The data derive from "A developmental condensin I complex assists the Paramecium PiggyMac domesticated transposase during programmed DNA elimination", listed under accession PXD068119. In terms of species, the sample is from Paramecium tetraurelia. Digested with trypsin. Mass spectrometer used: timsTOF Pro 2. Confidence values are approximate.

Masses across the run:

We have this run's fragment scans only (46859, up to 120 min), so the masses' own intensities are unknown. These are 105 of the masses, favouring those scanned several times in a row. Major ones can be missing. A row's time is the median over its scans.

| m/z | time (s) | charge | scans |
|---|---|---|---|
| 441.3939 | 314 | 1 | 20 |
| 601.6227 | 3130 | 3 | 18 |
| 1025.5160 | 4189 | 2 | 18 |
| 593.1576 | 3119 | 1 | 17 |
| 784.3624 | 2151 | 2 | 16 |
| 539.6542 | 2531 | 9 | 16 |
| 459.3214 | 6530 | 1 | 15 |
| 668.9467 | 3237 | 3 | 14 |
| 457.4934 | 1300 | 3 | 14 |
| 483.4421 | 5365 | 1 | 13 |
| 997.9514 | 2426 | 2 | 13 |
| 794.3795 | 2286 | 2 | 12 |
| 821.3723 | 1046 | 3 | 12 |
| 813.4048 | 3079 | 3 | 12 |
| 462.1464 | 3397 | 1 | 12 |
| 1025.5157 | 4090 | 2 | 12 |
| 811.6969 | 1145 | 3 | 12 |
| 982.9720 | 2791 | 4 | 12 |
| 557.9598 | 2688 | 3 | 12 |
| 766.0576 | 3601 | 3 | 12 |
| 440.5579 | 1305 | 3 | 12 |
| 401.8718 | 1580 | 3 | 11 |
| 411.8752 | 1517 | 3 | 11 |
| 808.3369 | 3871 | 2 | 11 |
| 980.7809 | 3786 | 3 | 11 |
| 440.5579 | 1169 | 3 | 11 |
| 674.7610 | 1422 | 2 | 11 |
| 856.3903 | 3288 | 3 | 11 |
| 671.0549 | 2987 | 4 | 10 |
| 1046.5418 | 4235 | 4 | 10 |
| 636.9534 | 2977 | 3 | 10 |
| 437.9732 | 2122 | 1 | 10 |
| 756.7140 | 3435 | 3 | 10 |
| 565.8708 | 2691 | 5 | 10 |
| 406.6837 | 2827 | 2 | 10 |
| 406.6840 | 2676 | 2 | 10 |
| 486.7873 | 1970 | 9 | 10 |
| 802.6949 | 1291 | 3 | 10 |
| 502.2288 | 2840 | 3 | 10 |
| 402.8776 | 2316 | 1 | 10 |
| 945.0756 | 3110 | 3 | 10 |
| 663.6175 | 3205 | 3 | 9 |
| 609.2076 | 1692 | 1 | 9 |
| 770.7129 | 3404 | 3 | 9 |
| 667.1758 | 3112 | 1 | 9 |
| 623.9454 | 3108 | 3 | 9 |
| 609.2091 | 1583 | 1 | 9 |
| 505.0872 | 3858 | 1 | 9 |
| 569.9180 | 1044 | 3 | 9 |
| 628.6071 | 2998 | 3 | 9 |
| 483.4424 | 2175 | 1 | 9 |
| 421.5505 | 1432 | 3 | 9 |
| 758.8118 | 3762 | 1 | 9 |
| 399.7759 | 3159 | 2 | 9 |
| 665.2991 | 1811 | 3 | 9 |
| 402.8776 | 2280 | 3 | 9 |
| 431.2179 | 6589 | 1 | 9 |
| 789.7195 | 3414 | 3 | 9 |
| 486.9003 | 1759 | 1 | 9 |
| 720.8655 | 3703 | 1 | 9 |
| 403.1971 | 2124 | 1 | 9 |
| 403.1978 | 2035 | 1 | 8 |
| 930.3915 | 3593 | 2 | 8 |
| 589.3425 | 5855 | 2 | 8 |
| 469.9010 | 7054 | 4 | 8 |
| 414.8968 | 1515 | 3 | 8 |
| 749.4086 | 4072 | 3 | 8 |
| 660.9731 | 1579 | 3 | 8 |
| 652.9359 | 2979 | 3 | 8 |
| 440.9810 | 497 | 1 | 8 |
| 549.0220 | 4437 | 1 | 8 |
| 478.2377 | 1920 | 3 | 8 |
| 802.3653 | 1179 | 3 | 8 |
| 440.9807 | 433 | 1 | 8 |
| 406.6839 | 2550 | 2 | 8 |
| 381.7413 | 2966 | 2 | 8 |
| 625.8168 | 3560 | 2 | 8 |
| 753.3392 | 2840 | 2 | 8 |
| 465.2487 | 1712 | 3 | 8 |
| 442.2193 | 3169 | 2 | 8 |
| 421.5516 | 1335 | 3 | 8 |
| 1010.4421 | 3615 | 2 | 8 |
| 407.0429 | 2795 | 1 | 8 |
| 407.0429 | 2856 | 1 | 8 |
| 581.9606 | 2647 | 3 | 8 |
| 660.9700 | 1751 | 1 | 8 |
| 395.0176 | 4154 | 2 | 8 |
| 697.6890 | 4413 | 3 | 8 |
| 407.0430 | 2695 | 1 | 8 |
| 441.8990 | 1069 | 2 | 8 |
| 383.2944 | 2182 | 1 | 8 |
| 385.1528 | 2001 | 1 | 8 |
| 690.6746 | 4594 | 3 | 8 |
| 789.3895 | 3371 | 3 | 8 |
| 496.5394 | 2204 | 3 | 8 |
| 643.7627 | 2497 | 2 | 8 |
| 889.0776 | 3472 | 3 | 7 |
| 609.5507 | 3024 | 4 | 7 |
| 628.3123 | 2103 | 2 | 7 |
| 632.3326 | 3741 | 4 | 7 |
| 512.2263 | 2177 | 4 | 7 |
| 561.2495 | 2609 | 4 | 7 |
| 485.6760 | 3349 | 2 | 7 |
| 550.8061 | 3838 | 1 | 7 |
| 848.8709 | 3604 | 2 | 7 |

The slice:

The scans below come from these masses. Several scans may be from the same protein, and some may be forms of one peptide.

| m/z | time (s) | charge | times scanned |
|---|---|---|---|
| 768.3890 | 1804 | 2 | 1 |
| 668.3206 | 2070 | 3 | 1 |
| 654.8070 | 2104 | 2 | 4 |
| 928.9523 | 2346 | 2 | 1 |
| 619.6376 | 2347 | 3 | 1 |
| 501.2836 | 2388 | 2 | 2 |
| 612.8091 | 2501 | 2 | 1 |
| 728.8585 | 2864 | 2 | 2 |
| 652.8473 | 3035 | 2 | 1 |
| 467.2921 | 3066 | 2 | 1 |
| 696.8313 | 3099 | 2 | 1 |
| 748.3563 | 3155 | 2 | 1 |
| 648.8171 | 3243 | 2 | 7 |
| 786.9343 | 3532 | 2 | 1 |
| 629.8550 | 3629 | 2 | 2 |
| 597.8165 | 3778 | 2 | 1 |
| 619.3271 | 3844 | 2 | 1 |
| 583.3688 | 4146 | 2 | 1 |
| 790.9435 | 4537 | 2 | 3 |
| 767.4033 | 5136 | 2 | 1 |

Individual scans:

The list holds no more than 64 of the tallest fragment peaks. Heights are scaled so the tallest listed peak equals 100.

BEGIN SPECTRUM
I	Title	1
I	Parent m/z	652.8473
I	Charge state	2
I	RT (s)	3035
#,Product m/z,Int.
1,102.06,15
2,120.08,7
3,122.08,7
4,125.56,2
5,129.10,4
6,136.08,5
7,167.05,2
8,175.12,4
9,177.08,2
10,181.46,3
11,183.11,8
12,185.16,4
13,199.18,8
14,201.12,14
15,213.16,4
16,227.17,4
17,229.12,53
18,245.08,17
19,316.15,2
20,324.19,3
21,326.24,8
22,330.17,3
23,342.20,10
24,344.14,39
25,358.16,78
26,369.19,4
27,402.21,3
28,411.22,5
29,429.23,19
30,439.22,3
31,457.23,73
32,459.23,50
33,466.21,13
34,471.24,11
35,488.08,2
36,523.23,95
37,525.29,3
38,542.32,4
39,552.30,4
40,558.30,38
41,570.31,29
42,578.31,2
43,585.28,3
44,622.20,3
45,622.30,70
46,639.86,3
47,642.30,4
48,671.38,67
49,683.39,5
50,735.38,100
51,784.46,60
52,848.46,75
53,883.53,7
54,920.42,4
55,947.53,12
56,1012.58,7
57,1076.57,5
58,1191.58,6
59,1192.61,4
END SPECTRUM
Suggested sequence: IDEVILVGGM(ox)SR, confident, 99%
Peak annotations: 102.06 (Imm-E); 175.12 (y1); 185.16 (int(VI-CO)); 199.18 (int(IL-CO)); 201.12 (a2); 213.16 (int(VI)); 227.17 (int(IL)); 229.12 (b2); 245.08 (int(DE)); 324.19 (int(EVI-H2O)); 326.24 (int(VIL)); 330.17 (a3); 342.20 (int(EVI)); 344.14 (int(DEV)); 358.16 (b3); 402.21 (y4-CH4SO); 429.23 (a4); 439.22 (b4-H2O); 457.23 (b4); 459.23 (y5-CH4SO); 466.21 (y4); 523.23 (y5); 542.32 (a5); 552.30 (b5-H2O); 558.30 (y6-CH4SO); 570.31 (b5); 622.30 (y6); 671.38 (y7-CH4SO); 683.39 (b6); 735.38 (y7); 784.46 (y8-CH4SO); 848.46 (y8); 883.53 (y9-CH4SO); 947.53 (y9); 1012.58 (y10-CH4SO); 1076.57 (y10)

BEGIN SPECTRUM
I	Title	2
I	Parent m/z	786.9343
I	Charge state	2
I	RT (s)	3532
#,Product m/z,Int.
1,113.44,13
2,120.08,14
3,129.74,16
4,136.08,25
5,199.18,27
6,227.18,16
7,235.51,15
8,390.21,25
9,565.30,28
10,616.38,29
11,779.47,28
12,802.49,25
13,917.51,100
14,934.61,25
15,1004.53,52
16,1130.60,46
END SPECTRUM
Suggested sequence: LLSENVDSVIISQR, probable, 90%
Peak annotations: 199.18 (a2); 227.18 (b2); 390.21 (y3); 616.38 (y5); 802.49 (y7); 917.51 (y8); 1130.60 (y10)

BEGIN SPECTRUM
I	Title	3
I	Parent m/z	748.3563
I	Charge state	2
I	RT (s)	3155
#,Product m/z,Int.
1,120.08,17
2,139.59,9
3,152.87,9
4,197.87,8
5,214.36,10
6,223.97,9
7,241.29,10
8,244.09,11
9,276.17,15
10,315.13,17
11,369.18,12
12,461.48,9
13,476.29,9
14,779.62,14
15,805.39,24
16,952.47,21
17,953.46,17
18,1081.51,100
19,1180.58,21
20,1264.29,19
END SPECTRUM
Suggested sequence: QDAVEFAEESTIR selected as M+1, probable, 85%
Peak annotations: 120.08 (Imm-F); 244.09 (b2); 315.13 (b3); 476.29 (y4); 952.47 (y8); 1081.51 (y9); 1180.58 (y10)

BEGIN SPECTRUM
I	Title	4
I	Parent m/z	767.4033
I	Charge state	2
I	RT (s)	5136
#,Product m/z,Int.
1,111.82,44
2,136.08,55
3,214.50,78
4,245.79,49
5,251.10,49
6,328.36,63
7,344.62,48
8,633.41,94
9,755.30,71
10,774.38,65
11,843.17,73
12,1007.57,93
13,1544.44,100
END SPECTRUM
Suggested sequence: YSEFINFPIYLK, possible, 60%
Peak annotations: 136.08 (Imm-Y); 251.10 (b2); 633.41 (y5)

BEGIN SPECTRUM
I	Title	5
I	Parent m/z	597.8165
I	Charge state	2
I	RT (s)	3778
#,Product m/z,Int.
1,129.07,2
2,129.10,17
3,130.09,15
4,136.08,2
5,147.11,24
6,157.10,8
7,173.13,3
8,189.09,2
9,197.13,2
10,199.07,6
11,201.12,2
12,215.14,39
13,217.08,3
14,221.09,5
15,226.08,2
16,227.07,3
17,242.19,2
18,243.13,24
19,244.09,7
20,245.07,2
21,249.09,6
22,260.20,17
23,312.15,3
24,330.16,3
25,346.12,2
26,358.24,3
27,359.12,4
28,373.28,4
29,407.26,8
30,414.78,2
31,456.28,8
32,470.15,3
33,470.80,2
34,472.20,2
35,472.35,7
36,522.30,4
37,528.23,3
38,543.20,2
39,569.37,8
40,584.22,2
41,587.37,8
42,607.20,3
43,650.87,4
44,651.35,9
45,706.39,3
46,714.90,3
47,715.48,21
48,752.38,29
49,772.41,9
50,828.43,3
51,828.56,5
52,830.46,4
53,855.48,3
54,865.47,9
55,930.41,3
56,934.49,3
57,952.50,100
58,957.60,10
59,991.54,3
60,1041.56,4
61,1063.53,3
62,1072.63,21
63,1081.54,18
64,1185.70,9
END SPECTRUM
Suggested sequence: LESLTEDFLK, confident, 99%
Peak annotations: 129.10 (y1-H2O); 130.09 (y1-NH3); 147.11 (y1); 173.13 (int(SL-CO)); 189.09 (int(ES-CO)); 199.07 (int(ES-H2O)); 201.12 (int(SL)); 215.14 (a2); 217.08 (int(ES)); 227.07 (int(ED-H2O)); 242.19 (y2-H2O); 243.13 (b2); 245.07 (int(ED)); 260.20 (y2); 312.15 (b3-H2O); 330.16 (b3); 346.12 (int(TED)); 407.26 (y3); 522.30 (y4); 752.38 (y6); 865.47 (y7); 934.49 (y8-H2O); 952.50 (y8); 1063.53 (y9-H2O); 1081.54 (y9)
Likely also present: M(ox)TDQDLDEIKDVLIK [z=3] - 249.09 (b2); 373.28 (y3); 472.35 (y4); 587.37 (y5); 607.20 (b5); 957.60 (y8); 1185.70 (y10)

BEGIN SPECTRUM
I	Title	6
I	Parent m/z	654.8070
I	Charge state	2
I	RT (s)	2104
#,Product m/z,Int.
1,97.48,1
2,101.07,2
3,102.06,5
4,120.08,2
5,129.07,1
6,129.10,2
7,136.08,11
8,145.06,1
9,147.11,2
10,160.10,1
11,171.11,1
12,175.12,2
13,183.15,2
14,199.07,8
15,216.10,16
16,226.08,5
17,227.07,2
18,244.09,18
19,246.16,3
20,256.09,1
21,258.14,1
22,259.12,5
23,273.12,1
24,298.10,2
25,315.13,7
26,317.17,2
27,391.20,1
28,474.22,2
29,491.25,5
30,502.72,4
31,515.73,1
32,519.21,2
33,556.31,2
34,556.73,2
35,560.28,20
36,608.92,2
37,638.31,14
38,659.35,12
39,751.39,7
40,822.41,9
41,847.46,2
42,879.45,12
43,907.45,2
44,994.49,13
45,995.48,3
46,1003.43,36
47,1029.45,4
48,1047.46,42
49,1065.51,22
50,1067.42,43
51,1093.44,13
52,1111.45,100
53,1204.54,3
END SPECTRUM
Suggested sequence: NEADGAIFNTEK, confident, 99%
Peak annotations: 102.06 (Imm-E); 120.08 (Imm-F); 129.10 (y1-H2O); 147.11 (y1); 216.10 (a2); 226.08 (b2-H2O); 227.07 (b2-NH3); 244.09 (b2); 258.14 (y2-H2O); 298.10 (b3-NH3); 315.13 (b3); 474.22 (y4-NH3); 491.25 (y4); 638.31 (y5); 751.39 (y6); 879.45 (y8); 994.49 (y9); 1065.51 (y10)

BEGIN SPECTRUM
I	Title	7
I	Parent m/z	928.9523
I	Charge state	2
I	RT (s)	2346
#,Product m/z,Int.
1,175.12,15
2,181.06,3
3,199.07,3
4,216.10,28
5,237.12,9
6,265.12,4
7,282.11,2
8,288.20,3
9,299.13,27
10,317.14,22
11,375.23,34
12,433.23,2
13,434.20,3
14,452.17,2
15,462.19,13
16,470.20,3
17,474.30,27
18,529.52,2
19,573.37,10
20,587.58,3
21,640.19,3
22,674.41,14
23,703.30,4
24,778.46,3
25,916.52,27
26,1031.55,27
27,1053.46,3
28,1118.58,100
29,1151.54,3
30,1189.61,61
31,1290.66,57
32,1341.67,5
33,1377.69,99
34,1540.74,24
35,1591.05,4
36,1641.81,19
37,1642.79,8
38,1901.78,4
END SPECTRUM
Suggested sequence: SQTYSTASDNQTVVSIR, confident, 99%
Peak annotations: 175.12 (y1); 199.07 (b2-NH3); 216.10 (b2); 237.12 (int(TY-CO)); 265.12 (int(TY)); 288.20 (y2); 299.13 (b3-H2O); 317.14 (b3); 375.23 (y3); 462.19 (b4-H2O); 474.30 (y4); 573.37 (y5); 674.41 (y6); 916.52 (y8); 1031.55 (y9); 1118.58 (y10); 1189.61 (y11); 1290.66 (y12); 1377.69 (y13); 1540.74 (y14); 1641.81 (y15)

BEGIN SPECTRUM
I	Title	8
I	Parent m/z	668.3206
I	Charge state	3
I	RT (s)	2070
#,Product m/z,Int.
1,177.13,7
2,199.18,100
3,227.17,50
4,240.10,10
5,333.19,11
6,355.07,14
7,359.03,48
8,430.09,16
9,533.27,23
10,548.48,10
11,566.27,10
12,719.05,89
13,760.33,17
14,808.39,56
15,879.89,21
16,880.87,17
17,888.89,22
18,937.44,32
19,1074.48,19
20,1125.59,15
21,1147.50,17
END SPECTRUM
Suggested sequence: LLEQSQETHEFQAETGR, probable, 90%
Peak annotations: 199.18 (a2); 227.17 (b2); 333.19 (y3); 533.27 (y5); 760.33 (y13++); 808.39 (y7); 879.89 (y15-H2O++); 888.89 (y15++); 937.44 (y8); 1074.48 (y9)

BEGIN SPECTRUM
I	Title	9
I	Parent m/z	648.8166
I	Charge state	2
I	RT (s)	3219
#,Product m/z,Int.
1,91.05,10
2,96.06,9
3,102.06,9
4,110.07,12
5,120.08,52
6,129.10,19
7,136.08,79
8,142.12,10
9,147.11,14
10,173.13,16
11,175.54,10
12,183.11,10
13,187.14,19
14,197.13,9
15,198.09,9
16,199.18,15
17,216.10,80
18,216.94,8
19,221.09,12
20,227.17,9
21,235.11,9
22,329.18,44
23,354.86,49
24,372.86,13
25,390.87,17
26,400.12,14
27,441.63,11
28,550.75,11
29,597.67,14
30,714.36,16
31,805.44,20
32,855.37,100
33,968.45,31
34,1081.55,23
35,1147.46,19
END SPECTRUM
Suggested sequence: TNILSQFC(cam)DAK, probable, 90%
Peak annotations: 120.08 (Imm-F); 129.10 (y1-H2O); 147.11 (y1); 198.09 (b2-H2O); 199.18 (int(IL-CO)); 216.10 (b2); 227.17 (int(IL)); 329.18 (b3); 855.37 (y7); 968.45 (y8)

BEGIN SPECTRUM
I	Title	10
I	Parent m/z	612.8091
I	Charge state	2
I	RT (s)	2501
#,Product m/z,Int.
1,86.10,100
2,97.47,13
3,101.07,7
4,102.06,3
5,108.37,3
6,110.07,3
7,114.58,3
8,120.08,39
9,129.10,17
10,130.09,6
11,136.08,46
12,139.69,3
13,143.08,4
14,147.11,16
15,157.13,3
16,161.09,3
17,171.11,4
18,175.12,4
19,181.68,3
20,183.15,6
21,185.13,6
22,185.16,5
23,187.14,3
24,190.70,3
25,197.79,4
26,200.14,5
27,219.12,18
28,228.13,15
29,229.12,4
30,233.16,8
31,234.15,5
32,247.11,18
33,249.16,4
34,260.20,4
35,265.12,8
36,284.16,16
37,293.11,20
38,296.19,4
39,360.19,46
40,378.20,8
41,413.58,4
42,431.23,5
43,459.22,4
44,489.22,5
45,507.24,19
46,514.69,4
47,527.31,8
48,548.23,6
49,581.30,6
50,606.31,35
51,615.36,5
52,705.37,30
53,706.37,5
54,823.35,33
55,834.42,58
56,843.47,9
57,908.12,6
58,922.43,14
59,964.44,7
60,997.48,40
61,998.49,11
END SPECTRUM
Suggested sequence: GGIYEVVEGSSK, confident, 99%
Peak annotations: 86.10 (Imm-L/I); 102.06 (Imm-E); 129.10 (y1-H2O); 130.09 (y1-NH3); 136.08 (Imm-Y); 147.11 (y1); 171.11 (int(GI)); 200.14 (a3); 228.13 (b3); 229.12 (int(EV)); 234.15 (y2); 265.12 (int(YE-CO)); 293.11 (int(YE)); 378.20 (y4); 507.24 (y5); 606.31 (y6); 705.37 (y7); 834.42 (y8); 997.48 (y9)

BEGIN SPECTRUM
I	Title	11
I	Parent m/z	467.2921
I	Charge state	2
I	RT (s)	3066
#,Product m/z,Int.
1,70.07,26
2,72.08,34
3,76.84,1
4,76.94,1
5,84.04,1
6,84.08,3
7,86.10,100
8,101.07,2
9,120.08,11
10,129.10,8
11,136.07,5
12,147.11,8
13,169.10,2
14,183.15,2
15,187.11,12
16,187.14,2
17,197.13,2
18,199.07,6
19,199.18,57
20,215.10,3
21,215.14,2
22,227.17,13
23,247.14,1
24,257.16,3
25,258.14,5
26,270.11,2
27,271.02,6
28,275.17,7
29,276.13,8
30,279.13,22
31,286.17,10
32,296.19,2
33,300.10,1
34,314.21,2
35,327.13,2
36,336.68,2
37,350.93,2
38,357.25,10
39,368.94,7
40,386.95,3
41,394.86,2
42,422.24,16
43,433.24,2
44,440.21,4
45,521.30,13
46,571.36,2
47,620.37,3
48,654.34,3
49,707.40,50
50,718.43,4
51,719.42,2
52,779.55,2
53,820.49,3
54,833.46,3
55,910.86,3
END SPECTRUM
Suggested sequence: LLSVVFQK, confident, 99%
Peak annotations: 72.08 (Imm-V); 84.04 (Imm-Q-NH3); 84.08 (Imm-K-NH3); 86.10 (Imm-L/I); 101.07 (Imm-Q); 120.08 (Imm-F); 129.10 (y1-H2O); 147.11 (y1); 169.10 (int(SV-H2O)); 187.11 (int(SV)); 199.18 (a2); 227.17 (b2); 247.14 (int(VF)); 257.16 (y2-H2O); 258.14 (y2-NH3); 275.17 (y2); 276.13 (int(FQ)); 286.17 (int(SVV)); 296.19 (b3-H2O); 314.21 (b3); 422.24 (y3); 433.24 (int(SVVF)); 521.30 (y4); 620.37 (y5); 707.40 (y6); 820.49 (y7)

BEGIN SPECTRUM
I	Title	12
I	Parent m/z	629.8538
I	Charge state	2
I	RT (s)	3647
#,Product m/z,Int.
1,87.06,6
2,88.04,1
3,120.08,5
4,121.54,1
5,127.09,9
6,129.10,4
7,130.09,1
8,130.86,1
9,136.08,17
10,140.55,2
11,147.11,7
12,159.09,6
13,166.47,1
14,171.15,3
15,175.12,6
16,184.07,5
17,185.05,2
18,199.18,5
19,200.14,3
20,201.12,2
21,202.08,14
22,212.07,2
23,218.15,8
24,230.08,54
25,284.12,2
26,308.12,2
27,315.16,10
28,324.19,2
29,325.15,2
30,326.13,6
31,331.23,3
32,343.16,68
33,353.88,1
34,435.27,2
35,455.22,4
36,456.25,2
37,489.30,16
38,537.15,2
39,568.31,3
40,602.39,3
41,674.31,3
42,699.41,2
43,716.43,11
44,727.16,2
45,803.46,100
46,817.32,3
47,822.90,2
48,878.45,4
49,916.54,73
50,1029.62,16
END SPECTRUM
Suggested sequence: NDLISNLGTIAK, confident, 99%
Peak annotations: 87.06 (a1); 88.04 (Imm-D); 129.10 (y1-H2O); 130.09 (y1-NH3); 147.11 (y1); 200.14 (y2-H2O); 201.12 (y2-NH3); 202.08 (a2); 212.07 (b2-H2O); 218.15 (y2); 230.08 (b2); 315.16 (a3); 325.15 (b3-H2O); 326.13 (b3-NH3); 331.23 (y3); 343.16 (b3); 456.25 (b4); 489.30 (y5); 602.39 (y6); 699.41 (y7-NH3); 716.43 (y7); 803.46 (y8); 916.54 (y9); 1029.62 (y10)

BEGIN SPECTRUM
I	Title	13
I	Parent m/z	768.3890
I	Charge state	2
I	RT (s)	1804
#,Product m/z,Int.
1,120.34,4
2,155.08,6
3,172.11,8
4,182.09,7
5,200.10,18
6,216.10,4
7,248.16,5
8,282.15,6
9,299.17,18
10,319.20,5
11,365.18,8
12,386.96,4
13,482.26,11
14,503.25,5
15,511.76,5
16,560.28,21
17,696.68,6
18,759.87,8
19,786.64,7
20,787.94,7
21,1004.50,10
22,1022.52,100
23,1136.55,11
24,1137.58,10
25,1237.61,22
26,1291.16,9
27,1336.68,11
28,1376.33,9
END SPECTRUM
Suggested sequence: QAVTNPENTVYATK, confident, 99%
Peak annotations: 172.11 (a2); 182.09 (b2-H2O); 200.10 (b2); 216.10 (int(TN)); 248.16 (y2); 282.15 (b3-NH3); 299.17 (b3); 319.20 (y3); 482.26 (y4); 503.25 (y9-NH3++); 511.76 (y9++); 759.87 (precursor-NH3++); 1004.50 (y9-H2O); 1022.52 (y9); 1136.55 (y10); 1237.61 (y11); 1336.68 (y12)

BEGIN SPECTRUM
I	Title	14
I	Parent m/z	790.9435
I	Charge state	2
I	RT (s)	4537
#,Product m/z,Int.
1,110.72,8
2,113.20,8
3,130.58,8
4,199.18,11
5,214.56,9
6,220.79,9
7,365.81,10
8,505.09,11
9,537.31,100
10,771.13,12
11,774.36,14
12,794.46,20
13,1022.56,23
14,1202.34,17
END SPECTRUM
Suggested sequence: LLGQFDLSGIPPAPR, possible, 60%
Peak annotations: 199.18 (a2); 537.31 (y5); 794.46 (y8); 1022.56 (y10)

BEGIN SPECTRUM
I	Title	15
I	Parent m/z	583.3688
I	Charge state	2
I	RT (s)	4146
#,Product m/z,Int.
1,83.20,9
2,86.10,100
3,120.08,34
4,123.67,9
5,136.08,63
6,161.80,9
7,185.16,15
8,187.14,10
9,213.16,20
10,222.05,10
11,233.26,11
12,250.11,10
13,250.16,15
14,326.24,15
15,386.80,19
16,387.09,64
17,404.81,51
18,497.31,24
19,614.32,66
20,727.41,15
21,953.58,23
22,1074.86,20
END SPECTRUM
Suggested sequence: IVIILPDNIR, probable, 90%
Peak annotations: 86.10 (Imm-L/I); 185.16 (a2); 213.16 (b2); 326.24 (b3); 614.32 (y5); 727.41 (y6); 953.58 (y8)

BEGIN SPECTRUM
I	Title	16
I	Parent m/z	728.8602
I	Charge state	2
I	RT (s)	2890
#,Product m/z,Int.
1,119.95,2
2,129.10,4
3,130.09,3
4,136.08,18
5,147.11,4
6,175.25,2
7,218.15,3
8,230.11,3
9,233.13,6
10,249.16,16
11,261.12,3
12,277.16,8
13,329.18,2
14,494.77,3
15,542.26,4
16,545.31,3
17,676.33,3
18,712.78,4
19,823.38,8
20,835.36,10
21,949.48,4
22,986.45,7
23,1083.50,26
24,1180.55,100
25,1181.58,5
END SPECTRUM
Suggested sequence: IYPPYFSQDQAK, confident, 99%
Peak annotations: 129.10 (y1-H2O); 130.09 (y1-NH3); 136.08 (Imm-Y); 147.11 (y1); 218.15 (y2); 249.16 (a2); 277.16 (b2); 329.18 (y3-NH3); 542.26 (y9++); 676.33 (y6); 823.38 (y7); 986.45 (y8); 1083.50 (y9); 1180.55 (y10)

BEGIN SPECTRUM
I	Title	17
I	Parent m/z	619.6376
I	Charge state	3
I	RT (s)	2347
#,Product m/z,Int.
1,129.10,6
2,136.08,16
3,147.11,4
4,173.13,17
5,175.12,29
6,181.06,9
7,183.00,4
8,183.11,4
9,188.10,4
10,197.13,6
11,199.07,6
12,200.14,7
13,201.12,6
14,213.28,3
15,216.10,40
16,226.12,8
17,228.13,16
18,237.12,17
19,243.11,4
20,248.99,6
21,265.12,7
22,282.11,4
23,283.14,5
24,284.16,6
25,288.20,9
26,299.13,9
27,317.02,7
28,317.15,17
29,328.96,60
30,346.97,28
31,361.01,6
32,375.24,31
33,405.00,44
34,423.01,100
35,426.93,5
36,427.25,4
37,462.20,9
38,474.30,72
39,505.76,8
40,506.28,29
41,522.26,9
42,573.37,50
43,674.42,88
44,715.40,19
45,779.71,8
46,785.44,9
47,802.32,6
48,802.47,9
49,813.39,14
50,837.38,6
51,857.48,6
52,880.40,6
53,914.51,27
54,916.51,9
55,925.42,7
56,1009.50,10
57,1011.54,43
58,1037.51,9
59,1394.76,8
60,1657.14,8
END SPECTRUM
The same neutral mass as scan 7, at another charge and at about the same time. The peaks in common include scan 7's b3, y1, y2, y3, y4, y5, y6 and y8.
Suggested sequence: SQTYSTASDNQTVVSIR, confident, 99%
Peak annotations: 136.08 (Imm-Y); 175.12 (y1); 188.10 (a2); 199.07 (b2-NH3); 216.10 (b2); 288.20 (y2); 299.13 (b3-H2O); 317.15 (b3); 375.24 (y3); 462.20 (b4-H2O); 474.30 (y4); 573.37 (y5); 674.42 (y6); 802.47 (y7); 916.51 (y8)

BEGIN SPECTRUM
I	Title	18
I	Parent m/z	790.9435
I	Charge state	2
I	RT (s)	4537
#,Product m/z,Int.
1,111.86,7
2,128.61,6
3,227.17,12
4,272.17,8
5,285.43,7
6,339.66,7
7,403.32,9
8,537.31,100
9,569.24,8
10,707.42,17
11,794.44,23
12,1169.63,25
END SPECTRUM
Suggested sequence: LLGQFDLSGIPPAPR, probable, 90%
Peak annotations: 227.17 (b2); 272.17 (y2); 537.31 (y5); 707.42 (y7); 794.44 (y8); 1169.63 (y11)

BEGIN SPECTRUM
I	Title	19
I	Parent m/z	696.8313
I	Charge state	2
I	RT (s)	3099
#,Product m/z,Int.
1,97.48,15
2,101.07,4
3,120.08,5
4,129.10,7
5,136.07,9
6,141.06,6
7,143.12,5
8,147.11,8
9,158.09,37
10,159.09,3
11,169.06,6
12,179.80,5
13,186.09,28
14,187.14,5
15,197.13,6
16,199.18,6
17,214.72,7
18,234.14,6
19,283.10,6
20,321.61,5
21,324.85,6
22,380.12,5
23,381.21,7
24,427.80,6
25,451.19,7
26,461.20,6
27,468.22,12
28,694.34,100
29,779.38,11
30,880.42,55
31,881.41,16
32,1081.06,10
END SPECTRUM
Suggested sequence: NANGGVWPTDFSK, confident, 99%
Peak annotations: 120.08 (Imm-F); 129.10 (y1-H2O); 147.11 (y1); 158.09 (a2); 159.09 (Imm-W); 169.06 (b2-NH3); 186.09 (b2); 234.14 (y2); 283.10 (b3-NH3); 381.21 (y3); 461.20 (int(PTDF)); 694.34 (y6)

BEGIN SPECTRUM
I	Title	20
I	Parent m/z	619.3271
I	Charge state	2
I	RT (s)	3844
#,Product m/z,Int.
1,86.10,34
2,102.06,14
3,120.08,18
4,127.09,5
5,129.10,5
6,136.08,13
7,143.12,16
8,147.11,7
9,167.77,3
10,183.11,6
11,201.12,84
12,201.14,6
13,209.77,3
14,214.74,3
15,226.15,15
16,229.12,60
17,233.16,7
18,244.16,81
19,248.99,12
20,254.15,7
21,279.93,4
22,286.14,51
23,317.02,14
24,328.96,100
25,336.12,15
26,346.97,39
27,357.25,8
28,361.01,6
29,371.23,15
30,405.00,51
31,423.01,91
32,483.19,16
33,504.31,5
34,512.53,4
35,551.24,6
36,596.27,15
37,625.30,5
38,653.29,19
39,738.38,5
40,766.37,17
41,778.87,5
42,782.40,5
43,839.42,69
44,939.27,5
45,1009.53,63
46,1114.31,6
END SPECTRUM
Suggested sequence: VEGIGYDFIPK, confident, 99%
Peak annotations: 86.10 (Imm-L/I); 102.06 (Imm-E); 120.08 (Imm-F); 129.10 (y1-H2O); 136.08 (Imm-Y); 147.11 (y1); 201.12 (a2); 226.15 (y2-H2O); 229.12 (b2); 244.16 (y2); 286.14 (b3); 336.12 (int(GYD)); 357.25 (y3); 483.19 (int(GYDF)); 504.31 (y4); 782.40 (y6); 839.42 (y7); 1009.53 (y9)

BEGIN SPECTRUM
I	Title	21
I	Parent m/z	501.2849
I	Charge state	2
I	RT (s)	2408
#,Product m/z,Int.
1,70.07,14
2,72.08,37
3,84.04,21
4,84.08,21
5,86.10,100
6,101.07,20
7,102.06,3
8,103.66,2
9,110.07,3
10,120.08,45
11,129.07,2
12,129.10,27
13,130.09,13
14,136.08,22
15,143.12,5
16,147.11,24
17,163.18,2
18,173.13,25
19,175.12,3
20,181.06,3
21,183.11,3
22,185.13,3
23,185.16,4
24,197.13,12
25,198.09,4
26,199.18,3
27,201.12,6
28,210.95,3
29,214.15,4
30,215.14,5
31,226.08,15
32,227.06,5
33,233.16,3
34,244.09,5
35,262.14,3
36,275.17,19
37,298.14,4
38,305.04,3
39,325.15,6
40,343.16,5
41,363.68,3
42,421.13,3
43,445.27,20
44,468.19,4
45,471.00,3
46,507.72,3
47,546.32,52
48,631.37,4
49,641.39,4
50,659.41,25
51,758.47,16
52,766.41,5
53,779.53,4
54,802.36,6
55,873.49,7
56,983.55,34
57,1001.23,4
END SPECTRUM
Suggested sequence: QDVLTGLGAK, confident, 99%
Peak annotations: 72.08 (Imm-V); 84.04 (Imm-Q-NH3); 84.08 (Imm-K-NH3); 86.10 (Imm-L/I); 101.07 (a1); 129.07 (int(GA)); 129.10 (y1-H2O); 130.09 (y1-NH3); 147.11 (y1); 197.13 (int(LT-H2O)); 201.12 (y2-NH3); 215.14 (int(LT)); 226.08 (b2-H2O); 227.06 (b2-NH3); 244.09 (b2); 275.17 (y3); 325.15 (b3-H2O); 343.16 (b3); 445.27 (y5); 546.32 (y6); 641.39 (y7-H2O); 659.41 (y7); 758.47 (y8); 766.41 (b8-H2O); 873.49 (y9)

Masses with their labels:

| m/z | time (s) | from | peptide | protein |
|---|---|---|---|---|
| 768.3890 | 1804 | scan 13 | QAVTNPENTVYATK | Uncharacterized protein (A0EFB5) |
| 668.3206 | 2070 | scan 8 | LLEQSQETHEFQAETGR | Histidine kinase/HSP90-like ATPase domain-containing protein (A0CNZ3) |
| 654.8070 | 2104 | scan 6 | NEADGAIFNTEK | Uncharacterized protein (A0EFB5) |
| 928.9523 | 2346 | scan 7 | SQTYSTASDNQTVVSIR | Uncharacterized protein (A0EFB5) |
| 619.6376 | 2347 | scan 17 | SQTYSTASDNQTVVSIR | Uncharacterized protein (A0EFB5) |
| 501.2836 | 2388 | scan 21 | QDVLTGLGAK | cystathionine beta-synthase (A0D2L1) |
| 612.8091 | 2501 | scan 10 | GGIYEVVEGSSK | Peptidase C1A papain C-terminal domain-containing protein (A0CRC6) |
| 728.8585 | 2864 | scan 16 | IYPPYFSQDQAK | Cytochrome c domain-containing protein (A0DS10) |
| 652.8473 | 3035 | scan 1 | IDEVILVGGM(ox)SR | Uncharacterized protein (A0EFB5) |
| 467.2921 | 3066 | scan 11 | LLSVVFQK | cystathionine beta-synthase (A0D2L1) |
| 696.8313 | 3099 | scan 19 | NANGGVWPTDFSK | Cytochrome c domain-containing protein (A0DS10) |
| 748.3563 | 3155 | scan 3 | QDAVEFAEESTIR selected as M+1 | Histidine kinase/HSP90-like ATPase domain-containing protein (A0CNZ3) |
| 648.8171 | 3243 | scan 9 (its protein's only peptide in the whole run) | TNILSQFC(cam)DAK | Ras-related protein Rab-1 (Q3SD07) (rests on one peptide) |
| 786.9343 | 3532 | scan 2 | LLSENVDSVIISQR | a variant or close relative of Histidine kinase/HSP90-like ATPase domain-containing protein (A0CNZ3) |
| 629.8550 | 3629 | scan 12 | NDLISNLGTIAK | Histidine kinase/HSP90-like ATPase domain-containing protein (A0CNZ3) |
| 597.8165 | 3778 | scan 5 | LESLTEDFLK | Uncharacterized protein (A0EFB5) |
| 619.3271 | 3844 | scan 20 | VEGIGYDFIPK | cystathionine beta-synthase (A0D2L1) |
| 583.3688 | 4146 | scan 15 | IVIILPDNIR | cystathionine beta-synthase (A0D2L1) |
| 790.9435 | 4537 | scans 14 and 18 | LLGQFDLSGIPPAPR | Uncharacterized protein (A0EFB5) |
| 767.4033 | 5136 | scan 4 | YSEFINFPIYLK (uncertain) | Histidine kinase/HSP90-like ATPase domain-containing protein (A0CNZ3), if the peptide is right |

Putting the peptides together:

- Scans 1, 5, 6, 7, 13, 17 and 18: 6 peptides of Uncharacterized protein (GSPATT00026329001, A0EFB5). These scans cover residues 83-96, 327-336, 356-367, 445-461, 475-489 and 559-570 of its 665 residues. Scan 14 may belong here too.
- Scans 2, 3, 8 and 12: 4 peptides of Histidine kinase/HSP90-like ATPase domain-containing protein (GSPATT00038779001, A0CNZ3) or of its close relatives. Scan 4 may belong here too.
- Scans 11, 15, 20 and 21: 4 peptides of cystathionine beta-synthase (GSPATT00012786001, A0D2L1). These scans cover residues 139-148, 264-274, 333-342 and 416-423 of its 491 residues.
- Scans 16 and 19: 2 peptides of Cytochrome c domain-containing protein (GSPATT00019531001, A0DS10). These scans cover residues 138-162 of its 317 residues.